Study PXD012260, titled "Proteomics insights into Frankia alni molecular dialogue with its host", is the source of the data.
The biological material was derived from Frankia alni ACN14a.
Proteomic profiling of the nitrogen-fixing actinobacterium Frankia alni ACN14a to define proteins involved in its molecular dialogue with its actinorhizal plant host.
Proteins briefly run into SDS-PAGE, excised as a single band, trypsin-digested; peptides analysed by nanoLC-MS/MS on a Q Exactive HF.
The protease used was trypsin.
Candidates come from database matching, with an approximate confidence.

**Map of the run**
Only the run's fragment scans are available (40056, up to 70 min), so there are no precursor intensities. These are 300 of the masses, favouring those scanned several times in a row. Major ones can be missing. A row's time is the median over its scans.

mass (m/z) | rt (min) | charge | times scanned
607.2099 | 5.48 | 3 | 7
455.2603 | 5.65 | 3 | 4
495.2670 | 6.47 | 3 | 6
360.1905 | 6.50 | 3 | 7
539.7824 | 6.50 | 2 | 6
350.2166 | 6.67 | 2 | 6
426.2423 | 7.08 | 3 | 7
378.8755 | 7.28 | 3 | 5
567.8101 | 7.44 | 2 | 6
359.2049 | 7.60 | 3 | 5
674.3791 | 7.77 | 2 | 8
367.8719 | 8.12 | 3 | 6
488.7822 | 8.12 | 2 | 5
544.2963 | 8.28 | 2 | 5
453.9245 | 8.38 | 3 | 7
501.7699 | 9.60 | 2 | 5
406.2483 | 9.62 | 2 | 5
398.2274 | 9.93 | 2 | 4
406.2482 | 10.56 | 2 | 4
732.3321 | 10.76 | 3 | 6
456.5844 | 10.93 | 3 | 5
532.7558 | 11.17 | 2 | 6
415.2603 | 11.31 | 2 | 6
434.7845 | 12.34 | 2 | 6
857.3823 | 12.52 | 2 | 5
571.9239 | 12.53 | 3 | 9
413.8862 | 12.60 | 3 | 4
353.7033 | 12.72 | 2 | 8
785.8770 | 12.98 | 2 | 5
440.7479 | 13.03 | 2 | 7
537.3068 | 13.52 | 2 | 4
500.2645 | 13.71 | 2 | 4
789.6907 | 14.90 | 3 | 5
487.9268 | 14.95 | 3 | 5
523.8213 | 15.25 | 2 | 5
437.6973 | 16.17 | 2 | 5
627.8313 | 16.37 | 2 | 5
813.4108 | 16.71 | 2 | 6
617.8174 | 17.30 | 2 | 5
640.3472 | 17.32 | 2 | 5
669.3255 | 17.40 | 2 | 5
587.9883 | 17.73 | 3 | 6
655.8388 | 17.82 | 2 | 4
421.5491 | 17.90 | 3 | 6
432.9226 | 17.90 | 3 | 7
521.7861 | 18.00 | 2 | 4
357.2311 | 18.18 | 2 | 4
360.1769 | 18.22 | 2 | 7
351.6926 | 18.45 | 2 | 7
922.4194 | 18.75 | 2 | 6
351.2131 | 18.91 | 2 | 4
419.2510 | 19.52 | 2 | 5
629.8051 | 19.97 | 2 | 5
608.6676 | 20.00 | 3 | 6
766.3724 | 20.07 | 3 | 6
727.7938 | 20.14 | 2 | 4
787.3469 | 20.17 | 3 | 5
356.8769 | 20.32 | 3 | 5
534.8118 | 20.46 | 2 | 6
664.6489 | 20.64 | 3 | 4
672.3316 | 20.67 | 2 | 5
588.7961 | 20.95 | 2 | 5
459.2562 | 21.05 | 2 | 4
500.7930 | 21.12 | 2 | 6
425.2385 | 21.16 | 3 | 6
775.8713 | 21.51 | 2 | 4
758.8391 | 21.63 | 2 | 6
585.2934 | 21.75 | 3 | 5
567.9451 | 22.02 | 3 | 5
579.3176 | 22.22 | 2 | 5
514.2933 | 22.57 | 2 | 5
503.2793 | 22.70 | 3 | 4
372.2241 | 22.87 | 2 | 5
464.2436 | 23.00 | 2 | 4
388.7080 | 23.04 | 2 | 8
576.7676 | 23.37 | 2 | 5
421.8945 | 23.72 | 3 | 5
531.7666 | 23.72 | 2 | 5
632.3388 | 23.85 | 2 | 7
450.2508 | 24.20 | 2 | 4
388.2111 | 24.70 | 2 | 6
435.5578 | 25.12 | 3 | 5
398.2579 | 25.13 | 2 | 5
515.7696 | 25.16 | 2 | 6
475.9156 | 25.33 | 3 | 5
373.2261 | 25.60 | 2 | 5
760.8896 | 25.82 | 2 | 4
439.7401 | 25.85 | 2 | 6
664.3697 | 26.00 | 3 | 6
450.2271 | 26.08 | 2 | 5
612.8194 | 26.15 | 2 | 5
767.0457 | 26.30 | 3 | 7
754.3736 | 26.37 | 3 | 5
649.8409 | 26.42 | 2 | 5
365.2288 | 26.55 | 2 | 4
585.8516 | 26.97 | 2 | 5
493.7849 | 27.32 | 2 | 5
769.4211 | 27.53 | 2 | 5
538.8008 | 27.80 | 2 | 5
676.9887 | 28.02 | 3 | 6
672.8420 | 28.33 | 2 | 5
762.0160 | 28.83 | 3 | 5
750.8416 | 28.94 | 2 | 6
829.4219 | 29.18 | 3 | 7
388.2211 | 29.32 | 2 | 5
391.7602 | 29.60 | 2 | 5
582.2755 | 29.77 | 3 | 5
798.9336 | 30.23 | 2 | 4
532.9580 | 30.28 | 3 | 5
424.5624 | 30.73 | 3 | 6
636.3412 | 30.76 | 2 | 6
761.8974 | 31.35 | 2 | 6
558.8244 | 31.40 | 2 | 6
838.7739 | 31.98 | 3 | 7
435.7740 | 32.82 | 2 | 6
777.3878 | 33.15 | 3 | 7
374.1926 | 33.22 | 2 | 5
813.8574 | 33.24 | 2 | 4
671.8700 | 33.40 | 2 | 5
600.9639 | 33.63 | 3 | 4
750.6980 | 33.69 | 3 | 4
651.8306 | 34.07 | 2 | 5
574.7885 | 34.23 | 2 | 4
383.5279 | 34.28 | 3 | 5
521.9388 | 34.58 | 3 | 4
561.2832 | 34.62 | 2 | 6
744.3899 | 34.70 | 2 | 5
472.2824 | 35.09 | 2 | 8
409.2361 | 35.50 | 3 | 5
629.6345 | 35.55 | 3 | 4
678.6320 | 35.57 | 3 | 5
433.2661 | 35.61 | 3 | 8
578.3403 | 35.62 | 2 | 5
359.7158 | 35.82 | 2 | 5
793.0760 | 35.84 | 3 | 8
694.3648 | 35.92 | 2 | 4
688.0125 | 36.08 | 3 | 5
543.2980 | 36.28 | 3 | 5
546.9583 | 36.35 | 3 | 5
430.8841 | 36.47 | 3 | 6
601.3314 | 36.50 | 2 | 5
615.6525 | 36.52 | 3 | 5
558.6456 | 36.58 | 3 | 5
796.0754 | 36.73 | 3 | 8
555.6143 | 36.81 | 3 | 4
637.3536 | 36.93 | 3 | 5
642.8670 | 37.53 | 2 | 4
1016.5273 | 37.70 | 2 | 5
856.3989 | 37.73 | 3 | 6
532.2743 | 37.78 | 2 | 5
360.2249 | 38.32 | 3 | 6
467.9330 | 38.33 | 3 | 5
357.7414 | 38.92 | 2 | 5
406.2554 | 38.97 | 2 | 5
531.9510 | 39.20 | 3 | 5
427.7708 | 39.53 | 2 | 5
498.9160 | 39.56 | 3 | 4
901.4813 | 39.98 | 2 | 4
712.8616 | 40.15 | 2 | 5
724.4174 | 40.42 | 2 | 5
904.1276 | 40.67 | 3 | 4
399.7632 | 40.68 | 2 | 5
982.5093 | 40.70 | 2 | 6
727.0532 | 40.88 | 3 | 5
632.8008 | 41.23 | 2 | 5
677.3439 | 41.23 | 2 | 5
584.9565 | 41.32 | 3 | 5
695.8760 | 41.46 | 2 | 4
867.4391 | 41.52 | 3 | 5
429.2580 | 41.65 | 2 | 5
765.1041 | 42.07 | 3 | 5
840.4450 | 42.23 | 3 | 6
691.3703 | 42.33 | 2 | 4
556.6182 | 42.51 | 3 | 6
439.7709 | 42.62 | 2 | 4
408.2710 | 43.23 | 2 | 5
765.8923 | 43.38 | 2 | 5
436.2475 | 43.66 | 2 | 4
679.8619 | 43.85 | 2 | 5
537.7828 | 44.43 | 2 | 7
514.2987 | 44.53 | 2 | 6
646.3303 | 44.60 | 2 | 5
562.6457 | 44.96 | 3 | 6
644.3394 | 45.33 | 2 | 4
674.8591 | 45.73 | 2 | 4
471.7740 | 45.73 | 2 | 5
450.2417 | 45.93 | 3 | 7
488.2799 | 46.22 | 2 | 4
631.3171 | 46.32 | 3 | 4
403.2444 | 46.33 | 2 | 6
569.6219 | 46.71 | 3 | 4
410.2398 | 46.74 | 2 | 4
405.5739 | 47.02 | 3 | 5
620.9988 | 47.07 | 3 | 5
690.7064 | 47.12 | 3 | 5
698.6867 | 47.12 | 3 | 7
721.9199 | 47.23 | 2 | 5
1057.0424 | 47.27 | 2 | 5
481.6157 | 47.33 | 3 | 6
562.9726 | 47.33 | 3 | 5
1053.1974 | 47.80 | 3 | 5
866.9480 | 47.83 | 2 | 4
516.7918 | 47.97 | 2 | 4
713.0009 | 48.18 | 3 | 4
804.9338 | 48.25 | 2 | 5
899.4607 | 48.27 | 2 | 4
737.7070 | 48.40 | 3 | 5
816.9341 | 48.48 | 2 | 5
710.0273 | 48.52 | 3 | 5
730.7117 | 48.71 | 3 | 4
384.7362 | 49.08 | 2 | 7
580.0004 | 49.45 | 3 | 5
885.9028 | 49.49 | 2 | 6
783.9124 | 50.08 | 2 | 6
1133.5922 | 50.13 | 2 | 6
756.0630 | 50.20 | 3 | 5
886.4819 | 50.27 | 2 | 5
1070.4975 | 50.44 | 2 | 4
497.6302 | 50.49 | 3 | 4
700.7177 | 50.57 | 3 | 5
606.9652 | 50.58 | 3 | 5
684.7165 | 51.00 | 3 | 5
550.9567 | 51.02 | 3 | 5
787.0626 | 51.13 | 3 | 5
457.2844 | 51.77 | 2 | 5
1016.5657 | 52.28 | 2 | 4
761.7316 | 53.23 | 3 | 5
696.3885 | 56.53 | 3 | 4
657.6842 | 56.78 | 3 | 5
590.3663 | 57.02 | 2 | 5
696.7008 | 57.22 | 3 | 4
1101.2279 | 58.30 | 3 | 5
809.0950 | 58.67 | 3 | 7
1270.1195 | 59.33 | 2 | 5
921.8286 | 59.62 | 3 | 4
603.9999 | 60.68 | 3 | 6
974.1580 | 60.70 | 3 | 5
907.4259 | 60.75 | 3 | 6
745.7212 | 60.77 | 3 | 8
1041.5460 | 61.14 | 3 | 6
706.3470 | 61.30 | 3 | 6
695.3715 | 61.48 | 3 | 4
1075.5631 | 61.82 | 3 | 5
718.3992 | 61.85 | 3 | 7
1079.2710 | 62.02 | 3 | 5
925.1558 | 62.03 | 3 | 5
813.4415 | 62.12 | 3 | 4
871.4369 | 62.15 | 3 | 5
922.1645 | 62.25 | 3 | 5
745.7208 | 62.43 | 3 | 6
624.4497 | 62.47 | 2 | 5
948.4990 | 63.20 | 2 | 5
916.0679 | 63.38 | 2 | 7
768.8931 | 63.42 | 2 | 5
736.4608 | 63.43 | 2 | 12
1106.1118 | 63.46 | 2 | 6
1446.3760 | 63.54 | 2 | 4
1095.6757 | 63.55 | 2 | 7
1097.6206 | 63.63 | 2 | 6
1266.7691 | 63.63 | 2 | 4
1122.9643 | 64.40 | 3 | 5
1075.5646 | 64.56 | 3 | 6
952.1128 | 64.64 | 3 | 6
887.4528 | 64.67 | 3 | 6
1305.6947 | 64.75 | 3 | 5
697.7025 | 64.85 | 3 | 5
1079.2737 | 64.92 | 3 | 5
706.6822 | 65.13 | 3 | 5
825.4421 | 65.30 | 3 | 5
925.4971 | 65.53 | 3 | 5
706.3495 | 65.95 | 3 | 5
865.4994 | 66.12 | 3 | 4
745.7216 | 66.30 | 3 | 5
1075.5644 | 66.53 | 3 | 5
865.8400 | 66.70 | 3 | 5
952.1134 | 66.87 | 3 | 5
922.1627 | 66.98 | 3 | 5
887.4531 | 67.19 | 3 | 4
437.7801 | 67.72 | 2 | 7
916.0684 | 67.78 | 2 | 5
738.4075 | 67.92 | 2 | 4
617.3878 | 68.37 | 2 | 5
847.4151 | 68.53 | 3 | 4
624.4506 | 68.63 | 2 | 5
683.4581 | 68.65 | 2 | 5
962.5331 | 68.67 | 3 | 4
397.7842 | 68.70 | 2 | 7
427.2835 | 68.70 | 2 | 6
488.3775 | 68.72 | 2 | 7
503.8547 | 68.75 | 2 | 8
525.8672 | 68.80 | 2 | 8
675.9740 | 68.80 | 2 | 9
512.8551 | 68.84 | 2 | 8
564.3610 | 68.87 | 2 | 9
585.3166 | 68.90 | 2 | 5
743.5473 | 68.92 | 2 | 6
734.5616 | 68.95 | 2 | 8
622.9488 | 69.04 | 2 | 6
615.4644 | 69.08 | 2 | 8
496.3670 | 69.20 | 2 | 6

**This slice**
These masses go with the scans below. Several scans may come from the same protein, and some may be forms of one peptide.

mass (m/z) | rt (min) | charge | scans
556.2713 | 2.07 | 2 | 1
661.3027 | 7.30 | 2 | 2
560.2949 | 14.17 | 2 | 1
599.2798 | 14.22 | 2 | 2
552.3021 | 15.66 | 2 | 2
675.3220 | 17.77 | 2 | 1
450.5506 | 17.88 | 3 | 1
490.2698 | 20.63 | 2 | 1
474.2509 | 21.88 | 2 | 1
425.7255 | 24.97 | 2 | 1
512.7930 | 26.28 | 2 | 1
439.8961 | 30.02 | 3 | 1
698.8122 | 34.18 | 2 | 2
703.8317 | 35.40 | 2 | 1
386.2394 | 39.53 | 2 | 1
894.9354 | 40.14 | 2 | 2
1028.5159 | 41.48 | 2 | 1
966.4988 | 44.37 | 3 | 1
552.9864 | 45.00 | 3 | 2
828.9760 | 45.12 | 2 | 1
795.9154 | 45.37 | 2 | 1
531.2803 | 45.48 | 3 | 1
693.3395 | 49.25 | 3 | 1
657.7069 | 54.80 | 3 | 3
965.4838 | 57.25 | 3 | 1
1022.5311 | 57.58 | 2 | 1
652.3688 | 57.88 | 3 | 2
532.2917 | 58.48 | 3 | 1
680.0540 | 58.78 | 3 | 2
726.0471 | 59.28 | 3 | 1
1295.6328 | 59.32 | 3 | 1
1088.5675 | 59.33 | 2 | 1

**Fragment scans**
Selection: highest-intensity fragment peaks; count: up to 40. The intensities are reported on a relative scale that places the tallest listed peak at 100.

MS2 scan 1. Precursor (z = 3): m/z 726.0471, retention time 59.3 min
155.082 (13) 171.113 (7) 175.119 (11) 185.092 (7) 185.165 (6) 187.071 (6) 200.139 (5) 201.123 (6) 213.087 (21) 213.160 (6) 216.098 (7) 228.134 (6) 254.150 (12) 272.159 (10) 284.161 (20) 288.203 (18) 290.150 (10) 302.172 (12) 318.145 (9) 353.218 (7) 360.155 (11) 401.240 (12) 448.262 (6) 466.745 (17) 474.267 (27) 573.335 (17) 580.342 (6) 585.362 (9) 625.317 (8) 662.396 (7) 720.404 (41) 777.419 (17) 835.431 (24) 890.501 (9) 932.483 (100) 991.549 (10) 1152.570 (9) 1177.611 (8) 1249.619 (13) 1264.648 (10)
Marked peaks: 155.082 -> internal PG, 171.113 -> b2, 175.119 -> y1, 185.092 -> internal PD-28, 187.071 -> internal GE, 200.139 -> internal NL-28, 201.123 -> internal TV, 213.087 -> internal PD, 228.134 -> internal NL, 254.150 -> b3-18, 272.159 -> b3, 288.203 -> y2, 318.145 -> internal PGY, 353.218 -> b4-18, 360.155 -> internal PDF, 466.745 -> y8^2, 474.267 -> y4, 573.335 -> y5, 580.342 -> b6-18, 625.317 -> y11^2, 720.404 -> y6, 835.431 -> y7, 932.483 -> y8, 1152.570 -> y10, 1249.619 -> y11
Match: GLTVNLLDTPGYPDFVGELR (firm)
Protein: Elongation factor G (FRAAL2131, Q0RNV6)

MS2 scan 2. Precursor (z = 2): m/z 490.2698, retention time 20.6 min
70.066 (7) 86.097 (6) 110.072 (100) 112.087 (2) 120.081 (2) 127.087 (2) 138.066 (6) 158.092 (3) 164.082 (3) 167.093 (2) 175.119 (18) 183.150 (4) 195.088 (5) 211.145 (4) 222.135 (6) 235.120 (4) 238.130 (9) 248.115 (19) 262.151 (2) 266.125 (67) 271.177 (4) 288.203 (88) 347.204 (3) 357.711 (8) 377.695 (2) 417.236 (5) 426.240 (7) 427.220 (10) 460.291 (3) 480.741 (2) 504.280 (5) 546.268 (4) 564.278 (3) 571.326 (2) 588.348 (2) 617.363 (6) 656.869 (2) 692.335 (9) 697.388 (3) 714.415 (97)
Marked peaks: 70.066 -> imm P, 86.097 -> imm L/I, 110.072 -> imm H, 112.087 -> imm R-17, 158.092 -> y1-17, 167.093 -> internal GH-28, 175.119 -> y1, 183.150 -> internal PL-28, 195.088 -> internal GH, 211.145 -> internal PL, 235.120 -> internal HP, 238.130 -> a3, 248.115 -> b3-18, 266.125 -> b3, 271.177 -> y2-17, 288.203 -> y2, 357.711 -> y6^2, 417.236 -> y7-18^2, 426.240 -> y7^2, 427.220 -> internal PLTD, 504.280 -> y4, 617.363 -> y5, 692.335 -> b7, 697.388 -> y6-17, 714.415 -> y6
Match: AGHPLTDLR (firm)
Protein: Elongation factor G (FRAAL2131, Q0RNV6)

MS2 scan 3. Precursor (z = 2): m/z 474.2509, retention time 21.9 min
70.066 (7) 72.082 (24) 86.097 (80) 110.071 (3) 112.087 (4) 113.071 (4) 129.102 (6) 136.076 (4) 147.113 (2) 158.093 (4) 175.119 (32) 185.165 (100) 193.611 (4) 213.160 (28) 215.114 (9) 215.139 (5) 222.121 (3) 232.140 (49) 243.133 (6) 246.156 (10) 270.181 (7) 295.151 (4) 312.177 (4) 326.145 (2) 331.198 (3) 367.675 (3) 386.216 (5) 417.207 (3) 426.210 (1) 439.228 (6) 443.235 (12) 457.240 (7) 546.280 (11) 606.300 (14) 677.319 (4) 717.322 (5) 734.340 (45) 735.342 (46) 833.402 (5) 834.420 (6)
Marked peaks: 70.066 -> imm P, 72.082 -> imm V, 86.097 -> imm L/I, 112.087 -> imm R-17, 136.076 -> imm Y, 158.093 -> y1-17, 175.119 -> y1, 185.165 -> a2, 193.611 -> y4^2, 213.160 -> b2, 215.114 -> y2-17, 222.121 -> y5^2, 232.140 -> y2, 386.216 -> y4, 426.210 -> y5-17, 443.235 -> y5, 606.300 -> y6, 735.342 -> y7
Match: IVEYGPGGR (firm)
Protein: Elongation factor G (FRAAL2131, Q0RNV6)

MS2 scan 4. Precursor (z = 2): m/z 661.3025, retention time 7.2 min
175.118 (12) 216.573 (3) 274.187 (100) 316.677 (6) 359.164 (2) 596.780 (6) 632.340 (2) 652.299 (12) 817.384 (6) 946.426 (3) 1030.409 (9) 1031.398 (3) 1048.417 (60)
Marked peaks: 175.118 -> y1, 274.187 -> y2, 359.164 -> internal SDR, 596.780 -> y11^2, 652.299 -> parent-18^2, 817.384 -> y7-17, 946.426 -> y8-17, 1030.409 -> b10-18, 1031.398 -> b10-17, 1048.417 -> b10
Match: ESAAESDRSDVR (good)
Protein: Elongation factor G (FRAAL2131, Q0RNV6)

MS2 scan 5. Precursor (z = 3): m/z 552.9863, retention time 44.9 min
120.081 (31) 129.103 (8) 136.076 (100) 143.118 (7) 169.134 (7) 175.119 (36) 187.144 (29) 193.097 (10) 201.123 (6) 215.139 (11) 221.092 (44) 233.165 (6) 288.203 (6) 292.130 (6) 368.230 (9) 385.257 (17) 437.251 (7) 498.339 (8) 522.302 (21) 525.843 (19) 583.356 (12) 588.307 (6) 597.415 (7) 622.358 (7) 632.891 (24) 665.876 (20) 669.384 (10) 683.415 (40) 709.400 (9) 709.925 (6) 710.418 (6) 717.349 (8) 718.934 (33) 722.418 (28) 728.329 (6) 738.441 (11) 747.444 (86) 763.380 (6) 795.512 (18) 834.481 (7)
Marked peaks: 136.076 -> imm Y, 175.119 -> y1, 193.097 -> a2, 201.123 -> internal TV, 221.092 -> b2, 288.203 -> y2, 292.130 -> b3, 368.230 -> y3-17, 385.257 -> y3, 498.339 -> y4, 525.843 -> y9^2, 583.356 -> y10^2, 597.415 -> y5, 632.891 -> y11^2, 683.415 -> y12^2, 709.925 -> y13-18^2, 710.418 -> y13-17^2, 718.934 -> y13^2, 738.441 -> y14-18^2, 747.444 -> y14^2, 763.380 -> b7, 795.512 -> y7
Match: YGATVDRVPTVIPLR (firm)
Protein: Elongation factor G (FRAAL2131, Q0RNV6)

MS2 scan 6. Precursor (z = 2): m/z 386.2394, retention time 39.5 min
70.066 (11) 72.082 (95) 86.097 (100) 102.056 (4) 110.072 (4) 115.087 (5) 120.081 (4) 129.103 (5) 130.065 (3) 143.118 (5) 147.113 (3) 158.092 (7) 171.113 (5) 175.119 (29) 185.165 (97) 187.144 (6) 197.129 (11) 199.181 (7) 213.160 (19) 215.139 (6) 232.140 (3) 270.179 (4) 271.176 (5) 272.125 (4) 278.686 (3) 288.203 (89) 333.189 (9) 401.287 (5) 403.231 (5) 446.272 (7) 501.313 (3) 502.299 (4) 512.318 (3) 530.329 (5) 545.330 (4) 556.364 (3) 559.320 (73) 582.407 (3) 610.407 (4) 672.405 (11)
Marked peaks: 72.082 -> imm V, 86.097 -> imm L/I, 143.118 -> internal LG-28, 158.092 -> y1-17, 171.113 -> internal LG, 175.119 -> y1, 185.165 -> a2, 213.160 -> b2, 270.179 -> b3, 271.176 -> y2-17, 272.125 -> internal GVD, 288.203 -> y2, 403.231 -> y3, 502.299 -> y4, 559.320 -> y5, 672.405 -> y6
Match: VLGVDLR (firm)
Protein: 3-oxoacyl-[acyl-carrier protein] reductase (FRAAL5306, Q0RF12)

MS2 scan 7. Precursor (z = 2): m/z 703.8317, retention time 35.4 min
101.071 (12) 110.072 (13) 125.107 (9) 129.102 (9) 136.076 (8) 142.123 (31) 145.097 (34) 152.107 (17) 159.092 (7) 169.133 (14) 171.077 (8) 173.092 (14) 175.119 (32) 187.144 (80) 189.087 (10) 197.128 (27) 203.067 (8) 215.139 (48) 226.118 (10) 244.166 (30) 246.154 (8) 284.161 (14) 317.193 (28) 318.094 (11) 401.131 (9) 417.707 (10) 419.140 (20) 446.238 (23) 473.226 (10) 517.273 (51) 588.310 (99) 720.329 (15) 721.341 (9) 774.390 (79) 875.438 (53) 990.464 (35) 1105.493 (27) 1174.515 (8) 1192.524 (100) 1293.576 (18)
Marked peaks: 159.092 -> imm W, 171.077 -> internal TS-18, 175.119 -> y1, 187.144 -> a2, 189.087 -> internal TS, 197.128 -> b2-18, 203.067 -> internal SD, 215.139 -> b2, 246.154 -> y2, 284.161 -> b3-18, 317.193 -> y3, 318.094 -> internal SDD, 419.140 -> internal TSDD, 446.238 -> y4, 517.273 -> y5, 588.310 -> y6, 774.390 -> y7, 875.438 -> y8, 990.464 -> y9, 1105.493 -> y10, 1174.515 -> y11-18, 1192.524 -> y11, 1293.576 -> y12
Match: LTSDDTWAAEAAR (firm)
Protein: PPM-type phosphatase domain-containing protein (FRAAL6518, Q0RBP3)

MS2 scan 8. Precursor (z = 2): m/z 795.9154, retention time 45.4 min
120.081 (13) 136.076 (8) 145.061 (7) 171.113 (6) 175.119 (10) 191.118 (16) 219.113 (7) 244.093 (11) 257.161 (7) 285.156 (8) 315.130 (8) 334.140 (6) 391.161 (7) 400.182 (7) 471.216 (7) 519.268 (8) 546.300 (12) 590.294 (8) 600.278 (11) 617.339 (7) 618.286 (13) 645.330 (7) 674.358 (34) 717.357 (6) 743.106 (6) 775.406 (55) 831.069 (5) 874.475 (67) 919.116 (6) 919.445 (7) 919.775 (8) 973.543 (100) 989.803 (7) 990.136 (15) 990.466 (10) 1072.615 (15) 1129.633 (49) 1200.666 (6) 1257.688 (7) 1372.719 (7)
Marked peaks: 120.081 -> imm F, 145.061 -> internal GS, 171.113 -> internal GL, 175.119 -> y1, 191.118 -> a2, 219.113 -> b2, 244.093 -> internal DGA, 285.156 -> internal GAGV, 334.140 -> b3, 391.161 -> b4, 546.300 -> y6, 590.294 -> a7, 600.278 -> b7-18, 617.339 -> y7, 618.286 -> b7, 674.358 -> y8, 717.357 -> b8, 775.406 -> y9, 874.475 -> y10, 973.543 -> y11, 1072.615 -> y12, 1129.633 -> y13, 1200.666 -> y14, 1257.688 -> y15, 1372.719 -> y16
Match: AFDGAGVVVTGAGSGLGR (firm)
Protein: 3-oxoacyl-[acyl-carrier protein] reductase (FRAAL5306, Q0RF12)

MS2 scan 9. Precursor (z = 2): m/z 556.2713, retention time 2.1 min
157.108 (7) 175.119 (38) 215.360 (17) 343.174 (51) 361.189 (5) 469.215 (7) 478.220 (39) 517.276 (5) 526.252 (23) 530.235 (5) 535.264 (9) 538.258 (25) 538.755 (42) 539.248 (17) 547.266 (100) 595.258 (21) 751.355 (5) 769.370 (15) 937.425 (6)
Marked peaks: 157.108 -> y1-18, 175.119 -> y1, 343.174 -> b3, 469.215 -> b8^2, 478.220 -> y8^2, 547.266 -> parent-18^2, 595.258 -> b5, 751.355 -> b6, 769.370 -> y6, 937.425 -> b8
Match: RADHDRGER (firm)
Protein: Elongation factor G (FRAAL2131, Q0RNV6)

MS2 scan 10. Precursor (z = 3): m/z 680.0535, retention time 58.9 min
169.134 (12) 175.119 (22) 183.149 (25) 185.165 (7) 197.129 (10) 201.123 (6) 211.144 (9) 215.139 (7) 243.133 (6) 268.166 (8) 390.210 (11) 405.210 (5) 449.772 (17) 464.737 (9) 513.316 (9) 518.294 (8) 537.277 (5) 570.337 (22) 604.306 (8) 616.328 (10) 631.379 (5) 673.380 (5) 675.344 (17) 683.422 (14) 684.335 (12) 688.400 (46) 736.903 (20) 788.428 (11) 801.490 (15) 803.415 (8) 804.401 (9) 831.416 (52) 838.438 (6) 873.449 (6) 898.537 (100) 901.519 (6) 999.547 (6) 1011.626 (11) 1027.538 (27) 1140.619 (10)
Marked peaks: 169.134 -> internal PV-28, 175.119 -> y1, 183.149 -> internal LP-28, 197.129 -> internal PV, 211.144 -> internal LP, 215.139 -> internal LT, 268.166 -> internal PIG, 405.210 -> y3, 449.772 -> y8^2, 464.737 -> b9^2, 518.294 -> y4, 537.277 -> b6, 631.379 -> y5, 688.400 -> y6, 801.490 -> y7, 803.415 -> a8, 831.416 -> b8, 898.537 -> y8, 999.547 -> a10, 1011.626 -> y9, 1027.538 -> b10, 1140.619 -> b11
Match: AVAHGTFFPVLPIGLLTER (firm)
Protein: Elongation factor G (FRAAL2131, Q0RNV6)

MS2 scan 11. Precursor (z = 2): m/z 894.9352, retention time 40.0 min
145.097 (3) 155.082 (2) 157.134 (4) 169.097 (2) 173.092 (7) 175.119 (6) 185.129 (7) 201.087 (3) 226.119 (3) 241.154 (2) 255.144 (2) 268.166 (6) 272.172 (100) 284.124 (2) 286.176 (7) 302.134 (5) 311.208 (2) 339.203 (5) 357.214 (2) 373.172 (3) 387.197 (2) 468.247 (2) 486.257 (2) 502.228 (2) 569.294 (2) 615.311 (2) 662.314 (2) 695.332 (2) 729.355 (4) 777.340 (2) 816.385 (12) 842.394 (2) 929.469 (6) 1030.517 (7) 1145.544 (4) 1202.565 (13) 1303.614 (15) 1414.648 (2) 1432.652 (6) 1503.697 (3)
Marked peaks: 145.097 -> internal AT-28, 155.082 -> internal AT-18, 157.134 -> a2, 173.092 -> internal AT, 175.119 -> y1, 185.129 -> b2, 201.087 -> internal AE, 255.144 -> y2-17, 268.166 -> b3-18, 272.172 -> y2, 284.124 -> internal TAE-18, 286.176 -> b3, 302.134 -> internal TAE, 339.203 -> b4-18, 357.214 -> b4, 373.172 -> internal ATAE, 387.197 -> y3, 468.247 -> b5-18, 486.257 -> b5, 502.228 -> y4, 569.294 -> b6-18, 615.311 -> y5, 729.355 -> y6, 816.385 -> y7, 842.394 -> b9-18, 929.469 -> y8, 1030.517 -> y9, 1145.544 -> y10, 1202.565 -> y11, 1303.614 -> y12, 1414.648 -> y13-18, 1432.652 -> y13, 1503.697 -> y14
Match: LATAETGDTLSNLDDPR (firm)
Protein: Elongation factor G (FRAAL2131, Q0RNV6)

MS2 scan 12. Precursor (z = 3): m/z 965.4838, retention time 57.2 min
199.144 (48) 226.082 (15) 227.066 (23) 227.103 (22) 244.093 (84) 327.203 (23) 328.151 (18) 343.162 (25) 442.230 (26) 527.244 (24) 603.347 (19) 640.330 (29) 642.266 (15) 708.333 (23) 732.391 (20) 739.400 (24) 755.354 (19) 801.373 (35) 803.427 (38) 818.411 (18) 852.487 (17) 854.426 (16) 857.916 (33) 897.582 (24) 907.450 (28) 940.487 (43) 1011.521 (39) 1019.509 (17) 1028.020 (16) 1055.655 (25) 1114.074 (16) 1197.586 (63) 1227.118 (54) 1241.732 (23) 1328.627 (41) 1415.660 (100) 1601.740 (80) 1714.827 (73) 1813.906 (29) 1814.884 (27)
Marked peaks: 199.144 -> b2, 227.103 -> internal PE, 244.093 -> internal QD, 327.203 -> b3, 328.151 -> internal PET, 343.162 -> internal VQD, 442.230 -> b4, 527.244 -> internal PETAQ, 603.347 -> y5, 640.330 -> internal PETAQL, 708.333 -> y13^2, 732.391 -> y6, 801.373 -> y14^2, 803.427 -> y7, 857.916 -> y15^2, 907.450 -> y16^2, 940.487 -> y8, 1011.521 -> y9, 1019.509 -> y18-17^2, 1028.020 -> y18^2, 1114.074 -> y20^2, 1197.586 -> y11, 1227.118 -> y22^2, 1328.627 -> y12, 1415.660 -> y13, 1601.740 -> y14, 1714.827 -> y15, 1813.906 -> y16
Match: VVQDPETAQLVLWSMGEAHAESVLER (firm)
Protein: Elongation factor G (FRAAL2131, Q0RNV6)

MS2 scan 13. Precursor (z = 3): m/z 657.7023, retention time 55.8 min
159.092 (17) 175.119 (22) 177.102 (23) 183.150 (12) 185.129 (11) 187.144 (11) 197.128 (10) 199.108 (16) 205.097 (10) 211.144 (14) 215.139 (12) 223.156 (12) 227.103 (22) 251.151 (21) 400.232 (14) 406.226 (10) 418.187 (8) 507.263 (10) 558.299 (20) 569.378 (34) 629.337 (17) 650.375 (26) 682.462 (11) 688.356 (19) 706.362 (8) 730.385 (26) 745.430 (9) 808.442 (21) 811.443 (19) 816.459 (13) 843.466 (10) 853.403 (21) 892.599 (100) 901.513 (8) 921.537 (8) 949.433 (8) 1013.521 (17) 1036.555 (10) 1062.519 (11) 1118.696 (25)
Marked peaks: 159.092 -> imm W, 175.119 -> y1, 183.150 -> internal LP-28, 185.129 -> internal IA, 199.108 -> internal PE-28, 211.144 -> internal LP, 223.156 -> a2, 227.103 -> internal PE, 251.151 -> b2, 569.378 -> y5, 682.462 -> y6, 688.356 -> b6-18, 706.362 -> b6, 853.403 -> b7, 892.599 -> y8, 1118.696 -> y10
Match: HLPAWTM[Oxidation]PEPLLPIAIR (good)
Protein: Elongation factor G (FRAAL2131, Q0RNV6)

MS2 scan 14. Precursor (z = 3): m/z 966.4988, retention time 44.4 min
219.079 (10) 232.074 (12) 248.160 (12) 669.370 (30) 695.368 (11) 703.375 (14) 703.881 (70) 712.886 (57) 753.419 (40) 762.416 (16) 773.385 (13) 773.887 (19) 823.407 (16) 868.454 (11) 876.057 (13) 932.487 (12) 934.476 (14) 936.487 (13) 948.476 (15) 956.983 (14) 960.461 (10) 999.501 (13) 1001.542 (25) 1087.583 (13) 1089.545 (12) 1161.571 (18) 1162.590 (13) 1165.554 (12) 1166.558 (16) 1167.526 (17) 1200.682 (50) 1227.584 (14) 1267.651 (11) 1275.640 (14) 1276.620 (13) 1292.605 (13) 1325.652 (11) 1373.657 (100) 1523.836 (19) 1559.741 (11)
Marked peaks: 248.160 -> y2, 669.370 -> b13^2, 703.881 -> b14-18^2, 712.886 -> b14^2, 753.419 -> b15-18^2, 762.416 -> b15^2, 868.454 -> b17^2, 948.476 -> b18^2, 1001.542 -> y10, 1087.583 -> b11, 1089.545 -> b22^2, 1161.571 -> y11, 1200.682 -> b12, 1275.640 -> b25^2, 1276.620 -> y12, 1373.657 -> y13, 1523.836 -> b15, 1559.741 -> y15
Match: VGALSRPYGSVLHSVPDC[Carbamidomethyl]PAGGIC[Carbamidomethyl]VVTK as its M+1 isotope (good)
Protein: Elongation factor G (FRAAL2131, Q0RNV6)

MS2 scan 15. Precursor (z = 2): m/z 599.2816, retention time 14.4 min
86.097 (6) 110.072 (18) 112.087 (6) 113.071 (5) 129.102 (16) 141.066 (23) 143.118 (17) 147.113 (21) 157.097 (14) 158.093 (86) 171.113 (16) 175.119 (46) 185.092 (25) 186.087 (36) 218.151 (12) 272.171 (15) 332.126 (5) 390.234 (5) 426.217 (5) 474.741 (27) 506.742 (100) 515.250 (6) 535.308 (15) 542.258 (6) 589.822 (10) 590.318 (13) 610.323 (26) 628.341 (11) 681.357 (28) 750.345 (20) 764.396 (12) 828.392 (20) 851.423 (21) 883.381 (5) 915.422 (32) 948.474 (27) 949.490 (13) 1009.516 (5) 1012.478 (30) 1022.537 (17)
Marked peaks: 129.102 -> y1-18, 147.113 -> y1, 157.097 -> internal PS-28, 158.093 -> a2, 185.092 -> internal PS, 186.087 -> b2, 218.151 -> y2, 332.126 -> internal PSM[Oxidation], 390.234 -> y4, 474.741 -> y10-64^2, 506.742 -> y10^2, 542.258 -> y11^2, 610.323 -> y6, 681.357 -> y7, 764.396 -> y8-64, 828.392 -> y8, 851.423 -> y9-64, 915.422 -> y9, 948.474 -> y10-64, 1012.478 -> y10
Match: NAPSM[Oxidation]AGYTAAK (firm)
Protein: 3-oxoacyl-[acyl-carrier protein] reductase (FRAAL5306, Q0RF12)

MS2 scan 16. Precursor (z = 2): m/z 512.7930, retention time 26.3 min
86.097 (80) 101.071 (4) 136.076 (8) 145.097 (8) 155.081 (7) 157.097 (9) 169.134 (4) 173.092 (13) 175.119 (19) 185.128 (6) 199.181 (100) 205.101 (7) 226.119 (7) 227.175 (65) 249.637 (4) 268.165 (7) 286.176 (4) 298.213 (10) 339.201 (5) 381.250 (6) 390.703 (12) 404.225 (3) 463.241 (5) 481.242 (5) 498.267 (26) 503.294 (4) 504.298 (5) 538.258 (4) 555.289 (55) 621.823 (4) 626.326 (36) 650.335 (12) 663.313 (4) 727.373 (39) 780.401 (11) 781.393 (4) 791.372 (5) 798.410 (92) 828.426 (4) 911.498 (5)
Marked peaks: 86.097 -> imm L/I, 145.097 -> internal AT-28, 155.081 -> internal GP, 173.092 -> internal AT, 175.119 -> y1, 185.128 -> internal LA, 199.181 -> a2, 226.119 -> internal AGP, 227.175 -> b2, 268.165 -> internal LAT-18, 286.176 -> internal LAT, 298.213 -> b3, 381.250 -> b4-18, 390.703 -> y8-18^2, 481.242 -> y4-17, 498.267 -> y4, 538.258 -> y5-17, 555.289 -> y5, 626.326 -> y6, 727.373 -> y7, 780.401 -> y8-18, 798.410 -> y8, 911.498 -> y9
Match: LLATAGPPER (firm)
Protein: Elongation factor G (FRAAL2131, Q0RNV6)

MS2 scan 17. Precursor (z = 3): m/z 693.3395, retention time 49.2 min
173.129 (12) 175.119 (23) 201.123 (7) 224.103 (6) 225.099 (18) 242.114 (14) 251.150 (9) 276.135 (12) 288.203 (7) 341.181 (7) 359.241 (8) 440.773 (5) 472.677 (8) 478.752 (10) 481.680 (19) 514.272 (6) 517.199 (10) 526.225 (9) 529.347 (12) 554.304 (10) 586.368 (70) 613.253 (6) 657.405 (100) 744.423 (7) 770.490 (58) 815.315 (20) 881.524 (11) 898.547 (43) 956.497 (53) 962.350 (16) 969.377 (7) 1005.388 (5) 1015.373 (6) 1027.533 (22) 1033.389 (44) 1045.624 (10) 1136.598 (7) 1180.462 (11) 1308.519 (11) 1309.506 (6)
Marked peaks: 175.119 -> y1, 225.099 -> b2, 276.135 -> internal FQ, 288.203 -> y2, 359.241 -> y3, 472.677 -> b9-18^2, 481.680 -> b9^2, 517.199 -> b10^2, 526.225 -> b5, 529.347 -> y5, 586.368 -> y6, 613.253 -> b6, 657.405 -> y7, 770.490 -> y8, 815.315 -> b8, 881.524 -> y9-17, 898.547 -> y9, 962.350 -> b9, 1015.373 -> b10-18, 1033.389 -> b10, 1045.624 -> y10, 1180.462 -> b11, 1308.519 -> b12
Match: SHSVDSSDM[Oxidation]AFQIAGGLALR (firm)
Protein: Elongation factor G (FRAAL2131, Q0RNV6)

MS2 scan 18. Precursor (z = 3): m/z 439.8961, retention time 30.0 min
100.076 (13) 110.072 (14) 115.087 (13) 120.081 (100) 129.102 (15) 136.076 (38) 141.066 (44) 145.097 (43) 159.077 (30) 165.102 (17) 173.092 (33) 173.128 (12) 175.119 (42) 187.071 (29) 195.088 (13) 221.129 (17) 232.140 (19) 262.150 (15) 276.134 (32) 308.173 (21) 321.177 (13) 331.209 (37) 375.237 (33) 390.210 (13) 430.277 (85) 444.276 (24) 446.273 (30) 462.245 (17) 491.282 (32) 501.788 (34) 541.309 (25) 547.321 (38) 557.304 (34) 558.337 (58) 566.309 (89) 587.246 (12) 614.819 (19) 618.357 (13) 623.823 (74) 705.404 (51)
Marked peaks: 159.077 -> a2, 175.119 -> y1, 187.071 -> b2, 262.150 -> y2, 375.237 -> y3, 444.276 -> y8^2, 446.273 -> y4, 501.788 -> y9^2, 547.321 -> y5, 557.304 -> y10-18^2, 566.309 -> y10^2, 587.246 -> b5, 614.819 -> y11-18^2, 618.357 -> y6, 623.823 -> y11^2
Match: ADEDRLATALSR (firm)
Protein: Elongation factor G (FRAAL2131, Q0RNV6)

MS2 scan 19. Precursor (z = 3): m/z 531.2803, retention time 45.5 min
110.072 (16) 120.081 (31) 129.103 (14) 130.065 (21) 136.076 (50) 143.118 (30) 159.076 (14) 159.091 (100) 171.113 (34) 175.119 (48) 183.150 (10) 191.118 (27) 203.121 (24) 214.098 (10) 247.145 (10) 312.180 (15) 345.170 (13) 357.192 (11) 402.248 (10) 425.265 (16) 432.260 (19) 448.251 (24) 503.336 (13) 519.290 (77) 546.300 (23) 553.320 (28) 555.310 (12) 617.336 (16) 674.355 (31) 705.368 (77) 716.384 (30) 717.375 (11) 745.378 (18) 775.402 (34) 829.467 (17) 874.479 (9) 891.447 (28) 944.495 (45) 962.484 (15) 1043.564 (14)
Marked peaks: 120.081 -> imm F, 175.119 -> y1, 191.118 -> a2, 402.248 -> y4, 546.300 -> y6, 617.336 -> y7, 674.355 -> y8, 775.402 -> y9, 874.479 -> y10
Match: AFDGAGVVVTGAGSGLGR as its M+1 isotope (good)
Protein: 3-oxoacyl-[acyl-carrier protein] reductase (FRAAL5306, Q0RF12)

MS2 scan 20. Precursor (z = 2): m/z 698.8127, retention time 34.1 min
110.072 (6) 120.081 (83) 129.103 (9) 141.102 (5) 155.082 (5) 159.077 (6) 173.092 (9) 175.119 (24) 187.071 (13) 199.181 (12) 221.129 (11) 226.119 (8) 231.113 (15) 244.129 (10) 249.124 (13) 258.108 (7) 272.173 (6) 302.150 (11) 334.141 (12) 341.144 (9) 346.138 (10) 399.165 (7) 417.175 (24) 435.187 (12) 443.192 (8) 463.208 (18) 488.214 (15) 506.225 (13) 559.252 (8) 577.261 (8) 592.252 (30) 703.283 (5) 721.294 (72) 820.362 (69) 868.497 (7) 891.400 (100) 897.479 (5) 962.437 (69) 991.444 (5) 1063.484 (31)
Marked peaks: 120.081 -> imm F, 155.082 -> internal TA-18, 159.077 -> a2, 173.092 -> internal TA, 175.119 -> y1, 187.071 -> b2, 221.129 -> internal FT-28, 226.119 -> internal TAA-18, 231.113 -> internal FT-18, 244.129 -> internal TAA, 249.124 -> internal FT, 334.141 -> b3, 417.175 -> b4-18, 435.187 -> b4, 463.208 -> y3, 488.214 -> b5-18, 506.225 -> b5, 559.252 -> b6-18, 577.261 -> b6, 592.252 -> y4, 703.283 -> y5-18, 721.294 -> y5, 820.362 -> y6, 891.400 -> y7, 962.437 -> y8, 1063.484 -> y9
Match: ADFTAAVEEC[Carbamidomethyl]QR (firm)
Protein: Elongation factor G (FRAAL2131, Q0RNV6)

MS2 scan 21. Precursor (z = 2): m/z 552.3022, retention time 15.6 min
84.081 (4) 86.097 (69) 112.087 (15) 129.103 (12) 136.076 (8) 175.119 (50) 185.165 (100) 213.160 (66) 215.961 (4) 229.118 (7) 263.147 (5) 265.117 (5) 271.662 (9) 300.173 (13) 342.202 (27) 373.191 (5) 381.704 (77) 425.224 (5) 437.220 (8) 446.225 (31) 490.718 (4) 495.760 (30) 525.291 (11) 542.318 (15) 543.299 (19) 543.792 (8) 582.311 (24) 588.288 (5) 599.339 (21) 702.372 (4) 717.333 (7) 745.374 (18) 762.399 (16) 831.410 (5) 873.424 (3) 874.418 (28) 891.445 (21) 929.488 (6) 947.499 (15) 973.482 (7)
Against scan 3, this peptide measures about 156.10 Da heavier. Recurring here: that scan's b2 and y1. Shifted by that mass, divided by the ion's charge: that scan's y4 to 542.318 (y5 here), y4^2 to 271.662 (y5^2 here), y5 to 599.339 (y6 here), y5^2 to 300.173 (y6^2 here), y6 to 762.399 (y7 here).
Marked peaks: 86.097 -> imm L/I, 112.087 -> imm R-17, 136.076 -> imm Y, 175.119 -> y1, 185.165 -> a2, 213.160 -> b2, 229.118 -> internal VE, 263.147 -> y5-17^2, 271.662 -> y5^2, 300.173 -> y6^2, 342.202 -> b3, 373.191 -> y7-17^2, 381.704 -> y7^2, 437.220 -> y8-18^2, 446.225 -> y8^2, 495.760 -> y9^2, 525.291 -> y5-17, 542.318 -> y5, 543.299 -> parent-18^2, 543.792 -> parent-17^2, 582.311 -> y6-17, 599.339 -> y6, 745.374 -> y7-17, 762.399 -> y7, 874.418 -> y8-17, 891.445 -> y8, 929.488 -> b9, 973.482 -> y9-17
Match: IVEYGPGGRR (firm)
Protein: Elongation factor G (FRAAL2131, Q0RNV6)

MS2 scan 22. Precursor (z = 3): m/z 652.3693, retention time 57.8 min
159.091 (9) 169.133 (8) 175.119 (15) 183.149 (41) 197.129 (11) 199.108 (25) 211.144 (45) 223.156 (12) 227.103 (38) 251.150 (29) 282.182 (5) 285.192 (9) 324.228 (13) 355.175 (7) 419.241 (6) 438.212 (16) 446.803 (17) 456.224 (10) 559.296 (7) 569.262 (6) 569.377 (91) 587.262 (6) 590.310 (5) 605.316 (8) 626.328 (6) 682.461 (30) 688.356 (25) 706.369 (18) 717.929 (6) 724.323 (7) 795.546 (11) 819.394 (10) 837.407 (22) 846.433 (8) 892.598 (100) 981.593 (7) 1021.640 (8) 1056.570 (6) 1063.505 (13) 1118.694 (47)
Against scan 13, the neutral mass is about 16.00 Da lighter. Shared peaks include scan 13's b2, b6, y1, y5, y6, y8 and y10. Moved by the same mass: that scan's b7 to 837.407.
Marked peaks: 159.091 -> imm W, 175.119 -> y1, 183.149 -> internal LP-28, 199.108 -> internal PE-28, 211.144 -> internal LP, 223.156 -> a2, 227.103 -> internal PE, 251.150 -> b2, 282.182 -> internal LPA, 285.192 -> y5^2, 324.228 -> internal PLL, 355.175 -> internal PAW, 419.241 -> b4, 446.803 -> y8^2, 456.224 -> internal PAWT, 569.377 -> y5, 587.262 -> internal PAWTM, 605.316 -> b5, 682.461 -> y6, 688.356 -> b6-18, 706.369 -> b6, 795.546 -> y7, 819.394 -> b7-18, 837.407 -> b7, 892.598 -> y8, 1021.640 -> y9, 1063.505 -> b9, 1118.694 -> y10
Match: HLPAWTMPEPLLPIAIR (firm)
Protein: Elongation factor G (FRAAL2131, Q0RNV6)

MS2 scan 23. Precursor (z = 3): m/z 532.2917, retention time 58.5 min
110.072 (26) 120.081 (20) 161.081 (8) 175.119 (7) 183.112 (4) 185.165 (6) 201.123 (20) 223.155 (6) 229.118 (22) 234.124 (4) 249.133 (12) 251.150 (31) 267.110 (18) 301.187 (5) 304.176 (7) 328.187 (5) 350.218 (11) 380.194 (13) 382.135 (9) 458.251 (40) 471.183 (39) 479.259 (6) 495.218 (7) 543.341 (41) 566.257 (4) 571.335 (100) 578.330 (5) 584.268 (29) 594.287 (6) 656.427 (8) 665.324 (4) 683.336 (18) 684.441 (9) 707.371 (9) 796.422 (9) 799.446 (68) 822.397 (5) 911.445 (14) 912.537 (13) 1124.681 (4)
Marked peaks: 110.072 -> imm H, 120.081 -> imm F, 201.123 -> internal LD-28, 223.155 -> internal LH-28, 229.118 -> internal LD, 251.150 -> internal LH, 267.110 -> internal HE, 304.176 -> b2, 328.187 -> internal DLV, 350.218 -> internal VLH, 380.194 -> internal LHE, 382.135 -> internal HED, 458.251 -> b4, 471.183 -> y4, 479.259 -> internal VLHE, 495.218 -> internal LHED, 543.341 -> a5, 566.257 -> y5-18, 571.335 -> b5, 584.268 -> y5, 665.324 -> y6-18, 683.336 -> y6, 796.422 -> y7, 799.446 -> b7, 911.445 -> y8, 912.537 -> b8, 1124.681 -> b10
Match: RFPGLLDLVLHEDA (firm)
Protein: ArsR-family transcriptional regulator (FRAAL3735, Q0RJD4)

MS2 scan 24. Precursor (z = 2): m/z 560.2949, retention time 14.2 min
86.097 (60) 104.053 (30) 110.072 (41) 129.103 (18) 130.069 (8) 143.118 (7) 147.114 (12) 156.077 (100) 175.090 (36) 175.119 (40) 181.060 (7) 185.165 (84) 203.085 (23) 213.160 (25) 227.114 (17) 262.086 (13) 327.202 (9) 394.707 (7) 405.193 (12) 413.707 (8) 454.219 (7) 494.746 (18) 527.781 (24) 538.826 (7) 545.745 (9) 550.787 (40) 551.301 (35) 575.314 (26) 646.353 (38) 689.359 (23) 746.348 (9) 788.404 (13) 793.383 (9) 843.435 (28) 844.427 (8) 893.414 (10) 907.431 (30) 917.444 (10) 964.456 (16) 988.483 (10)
Marked peaks: 86.097 -> imm L/I, 104.053 -> imm M, 129.103 -> y1-18, 147.114 -> y1, 185.165 -> a2, 213.160 -> b2, 327.202 -> b3, 454.219 -> y9^2, 494.746 -> y10-18^2, 575.314 -> y6, 646.353 -> y7, 746.348 -> b7, 793.383 -> y8, 843.435 -> y9-64, 907.431 -> y9, 988.483 -> y10-18
Match: IVNM[Oxidation]ASNAGVK (firm)
Protein: 3-oxoacyl-[acyl-carrier protein] reductase (FRAAL5306, Q0RF12)

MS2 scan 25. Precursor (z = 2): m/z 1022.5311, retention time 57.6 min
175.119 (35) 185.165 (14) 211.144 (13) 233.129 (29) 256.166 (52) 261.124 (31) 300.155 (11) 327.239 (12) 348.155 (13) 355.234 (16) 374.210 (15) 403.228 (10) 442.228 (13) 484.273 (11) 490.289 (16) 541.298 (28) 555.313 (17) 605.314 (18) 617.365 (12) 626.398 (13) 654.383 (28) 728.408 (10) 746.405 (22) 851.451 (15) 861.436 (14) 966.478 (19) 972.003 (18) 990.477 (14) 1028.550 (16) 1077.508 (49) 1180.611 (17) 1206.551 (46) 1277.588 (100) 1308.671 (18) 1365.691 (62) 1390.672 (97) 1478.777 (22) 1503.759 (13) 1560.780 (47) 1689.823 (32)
Marked peaks: 175.119 -> y1, 256.166 -> b3, 300.155 -> internal EGI, 327.239 -> a4, 355.234 -> b4, 403.228 -> y3, 484.273 -> b5, 541.298 -> b6, 617.365 -> y5, 654.383 -> b7, 746.405 -> y6, 861.436 -> y7, 990.477 -> y8, 1077.508 -> y9, 1206.551 -> y10, 1277.588 -> y11, 1390.672 -> y12, 1503.759 -> y13, 1560.780 -> y14, 1689.823 -> y15
Match: AALVEGIIAESEDETLLDR (firm)
Protein: Elongation factor G (FRAAL2131, Q0RNV6)

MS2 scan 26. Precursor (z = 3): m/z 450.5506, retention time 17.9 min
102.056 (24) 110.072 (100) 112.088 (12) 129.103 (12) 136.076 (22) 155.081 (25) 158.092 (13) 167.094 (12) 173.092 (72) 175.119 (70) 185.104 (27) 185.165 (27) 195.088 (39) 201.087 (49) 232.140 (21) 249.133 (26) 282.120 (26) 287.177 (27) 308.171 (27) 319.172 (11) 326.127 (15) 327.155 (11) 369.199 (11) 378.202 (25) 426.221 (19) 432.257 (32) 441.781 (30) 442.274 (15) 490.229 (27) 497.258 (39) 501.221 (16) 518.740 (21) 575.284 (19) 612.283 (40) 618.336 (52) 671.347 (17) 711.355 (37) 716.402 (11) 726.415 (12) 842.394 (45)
Marked peaks: 102.056 -> imm E, 110.072 -> imm H, 112.088 -> imm R-17, 158.092 -> y1-17, 167.094 -> internal GH-28, 173.092 -> a2, 175.119 -> y1, 185.104 -> y3^2, 195.088 -> internal GH, 201.087 -> b2, 232.140 -> y2, 249.133 -> y5^2, 308.171 -> internal LGH, 326.127 -> internal GHM, 369.199 -> y3, 426.221 -> y4, 490.229 -> y9^2, 497.258 -> y5, 518.740 -> y10^2, 575.284 -> y11^2, 612.283 -> y6, 711.355 -> y7, 842.394 -> y8
Match: AELGHMVDAGHGR (firm)
Protein: 3-oxoacyl-[acyl-carrier protein] reductase (FRAAL5306, Q0RF12)

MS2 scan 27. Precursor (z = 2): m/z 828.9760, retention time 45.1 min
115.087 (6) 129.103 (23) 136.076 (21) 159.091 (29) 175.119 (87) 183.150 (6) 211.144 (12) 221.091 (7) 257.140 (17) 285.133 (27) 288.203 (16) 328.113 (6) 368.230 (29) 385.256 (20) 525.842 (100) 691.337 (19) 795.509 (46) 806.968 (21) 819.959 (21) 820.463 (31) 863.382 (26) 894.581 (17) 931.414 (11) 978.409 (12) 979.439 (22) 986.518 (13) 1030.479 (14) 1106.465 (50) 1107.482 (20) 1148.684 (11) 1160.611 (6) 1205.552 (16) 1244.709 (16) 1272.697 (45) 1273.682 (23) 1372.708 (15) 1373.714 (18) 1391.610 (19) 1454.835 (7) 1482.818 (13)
The same neutral mass as scan 5, at another charge and at about the same time. The peaks in common include scan 5's b2, y1, y2, y3, y7 and y9^2.
Marked peaks: 136.076 -> imm Y, 175.119 -> y1, 183.150 -> internal IP-28, 211.144 -> internal IP, 221.091 -> b2, 288.203 -> y2, 368.230 -> y3-17, 385.256 -> y3, 525.842 -> y9^2, 795.509 -> y7, 820.463 -> parent-17^2, 894.581 -> y8, 1148.684 -> y10-17, 1244.709 -> a12, 1272.697 -> b12
Match: YGATVDRVPTVIPLR (firm)
Protein: Elongation factor G (FRAAL2131, Q0RNV6)
Another precursor seems to contribute: EDTASLDKHVWVGADGDQAWMR [z=3] - 691.337 -> y5, 863.382 -> y7, 978.409 -> y8, 1106.465 -> y10, 1391.610 -> y12

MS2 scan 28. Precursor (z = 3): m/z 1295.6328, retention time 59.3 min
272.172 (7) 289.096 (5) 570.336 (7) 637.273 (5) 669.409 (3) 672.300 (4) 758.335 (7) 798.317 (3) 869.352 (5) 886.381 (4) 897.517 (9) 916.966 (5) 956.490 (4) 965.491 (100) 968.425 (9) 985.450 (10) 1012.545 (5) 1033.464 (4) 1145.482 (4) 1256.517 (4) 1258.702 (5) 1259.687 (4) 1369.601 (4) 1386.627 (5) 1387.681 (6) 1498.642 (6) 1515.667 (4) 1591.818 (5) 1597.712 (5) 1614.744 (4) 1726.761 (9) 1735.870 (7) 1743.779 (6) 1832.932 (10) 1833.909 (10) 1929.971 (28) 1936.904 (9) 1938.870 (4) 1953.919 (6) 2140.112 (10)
Marked peaks: 272.172 -> y2, 289.096 -> internal C[Carbamidomethyl]Q, 570.336 -> y6, 637.273 -> b12^2, 669.409 -> y7, 758.335 -> b14^2, 798.317 -> b8-17, 869.352 -> b9-17, 886.381 -> b9, 897.517 -> y9, 916.966 -> y18^2, 956.490 -> y19-18^2, 965.491 -> y19^2, 968.425 -> b10-17, 985.450 -> b10, 1012.545 -> y10, 1145.482 -> b11, 1256.517 -> b12-17, 1369.601 -> b13-17, 1386.627 -> b13, 1498.642 -> b14-17, 1515.667 -> b14, 1591.818 -> y15, 1597.712 -> b15-17, 1614.744 -> b15, 1726.761 -> b16-17, 1735.870 -> y17, 1743.779 -> b16, 1832.932 -> y18, 1929.971 -> y19, 1936.904 -> b18-17, 1953.919 -> b18, 2140.112 -> y21
Match: QSGGHGQYAVC[Carbamidomethyl]QIEVEPLPPGSGFEFVDEVVGGAIPR as its M+2 isotope (firm)
Protein: Elongation factor G (FRAAL2131, Q0RNV6)

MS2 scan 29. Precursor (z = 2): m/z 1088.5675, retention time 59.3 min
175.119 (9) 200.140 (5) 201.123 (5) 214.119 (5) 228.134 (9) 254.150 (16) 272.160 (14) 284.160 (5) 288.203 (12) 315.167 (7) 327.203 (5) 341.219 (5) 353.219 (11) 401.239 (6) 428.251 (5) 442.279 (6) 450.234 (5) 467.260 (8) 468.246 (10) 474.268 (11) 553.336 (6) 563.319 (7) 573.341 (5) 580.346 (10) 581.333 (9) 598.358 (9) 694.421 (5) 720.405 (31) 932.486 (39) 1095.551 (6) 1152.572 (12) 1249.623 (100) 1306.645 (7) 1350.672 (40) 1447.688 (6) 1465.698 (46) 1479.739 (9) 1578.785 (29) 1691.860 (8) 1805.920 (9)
Same neutral mass as scan 1, in a different charge state and at about the same time. Shared peaks include scan 1's y1, y2, y4, y5, y6, y8, y10 and y11.
Marked peaks: 175.119 -> y1, 200.140 -> internal NL-28, 201.123 -> internal TV, 214.119 -> internal VN, 228.134 -> internal NL, 254.150 -> b3-18, 272.160 -> b3, 288.203 -> y2, 315.167 -> internal TVN, 327.203 -> internal VNL, 341.219 -> internal NLL, 353.219 -> b4-18, 428.251 -> internal LTVN, 467.260 -> b5-18, 468.246 -> b5-17, 474.268 -> y4, 573.341 -> y5, 580.346 -> b6-18, 581.333 -> b6-17, 598.358 -> b6, 694.421 -> b7-17, 720.405 -> y6, 932.486 -> y8, 1095.551 -> y9, 1152.572 -> y10, 1249.623 -> y11, 1350.672 -> y12, 1447.688 -> y13-18, 1465.698 -> y13, 1578.785 -> y14, 1691.860 -> y15, 1805.920 -> y16
Match: GLTVNLLDTPGYPDFVGELR (firm)
Protein: Elongation factor G (FRAAL2131, Q0RNV6)

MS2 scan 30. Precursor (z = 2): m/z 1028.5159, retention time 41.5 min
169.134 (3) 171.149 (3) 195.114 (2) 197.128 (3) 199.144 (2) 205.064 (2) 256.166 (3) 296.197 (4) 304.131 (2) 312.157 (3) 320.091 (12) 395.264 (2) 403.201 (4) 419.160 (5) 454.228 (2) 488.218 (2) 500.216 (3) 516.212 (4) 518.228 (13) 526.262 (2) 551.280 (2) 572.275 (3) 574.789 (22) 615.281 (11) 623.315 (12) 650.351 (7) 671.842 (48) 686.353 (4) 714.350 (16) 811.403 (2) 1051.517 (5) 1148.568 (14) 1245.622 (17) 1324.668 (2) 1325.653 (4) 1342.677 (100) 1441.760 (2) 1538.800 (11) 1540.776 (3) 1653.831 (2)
Marked peaks: 169.134 -> internal PV-28, 171.149 -> a2, 195.114 -> internal PP, 197.128 -> internal PV, 199.144 -> b2, 205.064 -> internal GM[Oxidation], 256.166 -> b3, 304.131 -> internal VGM[Oxidation], 312.157 -> internal DPV, 320.091 -> internal GM[Oxidation]D, 403.201 -> b4, 419.160 -> internal VGM[Oxidation]D, 454.228 -> b5-64, 500.216 -> b5-18, 518.228 -> b5, 526.262 -> y11^2, 551.280 -> b6-64, 574.789 -> y12^2, 615.281 -> b6, 623.315 -> y13^2, 650.351 -> b7-64, 671.842 -> y14^2, 686.353 -> a7, 714.350 -> b7, 811.403 -> b8, 1051.517 -> y11, 1148.568 -> y12, 1245.622 -> y13, 1324.668 -> y14-18, 1325.653 -> y14-17, 1342.677 -> y14, 1538.800 -> y16, 1653.831 -> y17
Match: VVGM[Oxidation]DPVPPPPGSASSFAATR (good)
Protein: Elongation factor G (FRAAL2131, Q0RNV6)

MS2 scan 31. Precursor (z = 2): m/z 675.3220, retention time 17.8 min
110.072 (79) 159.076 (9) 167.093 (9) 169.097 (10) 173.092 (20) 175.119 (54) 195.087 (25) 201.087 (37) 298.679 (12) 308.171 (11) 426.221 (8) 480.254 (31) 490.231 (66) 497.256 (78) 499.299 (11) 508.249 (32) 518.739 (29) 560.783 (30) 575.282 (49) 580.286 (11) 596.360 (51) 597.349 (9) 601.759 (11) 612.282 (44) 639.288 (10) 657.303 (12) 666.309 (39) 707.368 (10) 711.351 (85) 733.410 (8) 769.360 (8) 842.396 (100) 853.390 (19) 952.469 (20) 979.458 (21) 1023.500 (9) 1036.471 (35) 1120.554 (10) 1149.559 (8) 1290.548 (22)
Same neutral mass as scan 26, in a different charge state and at about the same time. The peaks in common include scan 26's y4, y5, y6, y7, y8, y9^2, y10^2 and y11^2.
Marked peaks: 110.072 -> imm H, 167.093 -> internal GH-28, 173.092 -> a2, 175.119 -> y1, 195.087 -> internal GH, 201.087 -> b2, 308.171 -> internal LGH, 426.221 -> y4, 480.254 -> a5, 490.231 -> y9^2, 497.256 -> y5, 508.249 -> b5, 518.739 -> y10^2, 575.282 -> y11^2, 612.282 -> y6, 639.288 -> b6, 666.309 -> parent-18^2, 711.351 -> y7, 842.396 -> y8, 853.390 -> b8, 979.458 -> y9, 1036.471 -> y10, 1149.559 -> y11
Match: AELGHMVDAGHGR (firm)
Protein: 3-oxoacyl-[acyl-carrier protein] reductase (FRAAL5306, Q0RF12)

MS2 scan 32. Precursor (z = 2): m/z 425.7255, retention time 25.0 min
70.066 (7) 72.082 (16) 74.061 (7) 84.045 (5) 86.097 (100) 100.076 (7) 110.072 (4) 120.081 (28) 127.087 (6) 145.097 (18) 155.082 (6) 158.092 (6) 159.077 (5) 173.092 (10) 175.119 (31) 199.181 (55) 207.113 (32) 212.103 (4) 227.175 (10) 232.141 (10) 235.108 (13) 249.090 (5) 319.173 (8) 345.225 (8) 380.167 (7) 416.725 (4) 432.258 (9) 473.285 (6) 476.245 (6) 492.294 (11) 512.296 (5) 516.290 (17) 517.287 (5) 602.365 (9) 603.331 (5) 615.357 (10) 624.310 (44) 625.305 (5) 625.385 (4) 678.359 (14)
Marked peaks: 74.061 -> imm T, 86.097 -> imm L/I, 158.092 -> y1-17, 175.119 -> y1, 232.141 -> y2, 249.090 -> b2, 319.173 -> y3, 416.725 -> parent-18^2, 432.258 -> y4, 602.365 -> y6
Match: M[Oxidation]TGLLSGR (good) or ATGEFIGR (speculative)
The evidence is split between these peptides.
Protein: Elongation factor G (FRAAL2131, Q0RNV6)

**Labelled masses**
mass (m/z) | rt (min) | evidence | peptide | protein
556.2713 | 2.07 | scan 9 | RADHDRGER | Elongation factor G (Q0RNV6)
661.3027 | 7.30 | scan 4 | ESAAESDRSDVR | Elongation factor G (Q0RNV6)
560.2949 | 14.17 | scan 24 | IVNM[Oxidation]ASNAGVK | 3-oxoacyl-[acyl-carrier protein] reductase (Q0RF12)
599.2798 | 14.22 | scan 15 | NAPSM[Oxidation]AGYTAAK | 3-oxoacyl-[acyl-carrier protein] reductase (Q0RF12)
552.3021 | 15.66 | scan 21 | IVEYGPGGRR | Elongation factor G (Q0RNV6)
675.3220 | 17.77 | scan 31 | AELGHMVDAGHGR | 3-oxoacyl-[acyl-carrier protein] reductase (Q0RF12)
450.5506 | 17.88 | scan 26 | AELGHMVDAGHGR | 3-oxoacyl-[acyl-carrier protein] reductase (Q0RF12)
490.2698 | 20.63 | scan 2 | AGHPLTDLR | Elongation factor G (Q0RNV6)
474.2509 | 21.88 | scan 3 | IVEYGPGGR | Elongation factor G (Q0RNV6)
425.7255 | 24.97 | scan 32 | M[Oxidation]TGLLSGR | Elongation factor G (Q0RNV6)
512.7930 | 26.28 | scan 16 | LLATAGPPER | Elongation factor G (Q0RNV6)
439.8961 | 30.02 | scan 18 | ADEDRLATALSR | Elongation factor G (Q0RNV6)
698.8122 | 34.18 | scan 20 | ADFTAAVEEC[Carbamidomethyl]QR | Elongation factor G (Q0RNV6)
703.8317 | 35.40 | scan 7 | LTSDDTWAAEAAR | PPM-type phosphatase domain-containing protein (Q0RBP3)
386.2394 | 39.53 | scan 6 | VLGVDLR | 3-oxoacyl-[acyl-carrier protein] reductase (Q0RF12)
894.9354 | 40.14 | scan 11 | LATAETGDTLSNLDDPR | Elongation factor G (Q0RNV6)
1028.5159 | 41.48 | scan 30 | VVGM[Oxidation]DPVPPPPGSASSFAATR | Elongation factor G (Q0RNV6)
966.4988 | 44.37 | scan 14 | VGALSRPYGSVLHSVPDC[Carbamidomethyl]PAGGIC[Carbamidomethyl]VVTK as its M+1 isotope | Elongation factor G (Q0RNV6)
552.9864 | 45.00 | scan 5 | YGATVDRVPTVIPLR | Elongation factor G (Q0RNV6)
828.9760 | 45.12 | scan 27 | YGATVDRVPTVIPLR | Elongation factor G (Q0RNV6)
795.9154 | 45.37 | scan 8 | AFDGAGVVVTGAGSGLGR | 3-oxoacyl-[acyl-carrier protein] reductase (Q0RF12)
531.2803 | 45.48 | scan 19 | AFDGAGVVVTGAGSGLGR as its M+1 isotope | 3-oxoacyl-[acyl-carrier protein] reductase (Q0RF12)
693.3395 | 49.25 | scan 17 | SHSVDSSDM[Oxidation]AFQIAGGLALR | Elongation factor G (Q0RNV6)
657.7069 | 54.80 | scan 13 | HLPAWTM[Oxidation]PEPLLPIAIR | Elongation factor G (Q0RNV6)
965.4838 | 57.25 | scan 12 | VVQDPETAQLVLWSMGEAHAESVLER | Elongation factor G (Q0RNV6)
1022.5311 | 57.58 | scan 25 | AALVEGIIAESEDETLLDR | Elongation factor G (Q0RNV6)
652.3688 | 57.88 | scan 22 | HLPAWTMPEPLLPIAIR | Elongation factor G (Q0RNV6)
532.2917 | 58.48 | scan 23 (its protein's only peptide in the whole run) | RFPGLLDLVLHEDA | ArsR-family transcriptional regulator (Q0RJD4) (rests on one peptide)
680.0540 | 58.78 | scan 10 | AVAHGTFFPVLPIGLLTER | Elongation factor G (Q0RNV6)
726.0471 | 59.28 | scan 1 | GLTVNLLDTPGYPDFVGELR | Elongation factor G (Q0RNV6)
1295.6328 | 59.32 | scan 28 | QSGGHGQYAVC[Carbamidomethyl]QIEVEPLPPGSGFEFVDEVVGGAIPR as its M+2 isotope | Elongation factor G (Q0RNV6)
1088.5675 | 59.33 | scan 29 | GLTVNLLDTPGYPDFVGELR | Elongation factor G (Q0RNV6)

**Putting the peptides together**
- Scans 1, 2, 3, 4, 5, 9, 10, 11, 12, 13, 14, 16, 17, 18, 20, 21, 22, 25, 27, 28, 29, 30 and 32: 20 peptides of Elongation factor G (FRAAL2131, Q0RNV6). These scans cover residues 15-24, 61-80, 129-140, 162-191, 197-215, 234-261, 390-451, 456-467, 477-502, 507-521, 537-573, 593-601, 609-628 and 668-688 of its 737 residues.
- Scans 6, 8, 15, 19, 24, 26 and 31: 5 peptides of 3-oxoacyl-[acyl-carrier protein] reductase (FRAAL5306, Q0RF12). These scans cover residues 2-19, 110-116 and 124-159 of its 248 residues.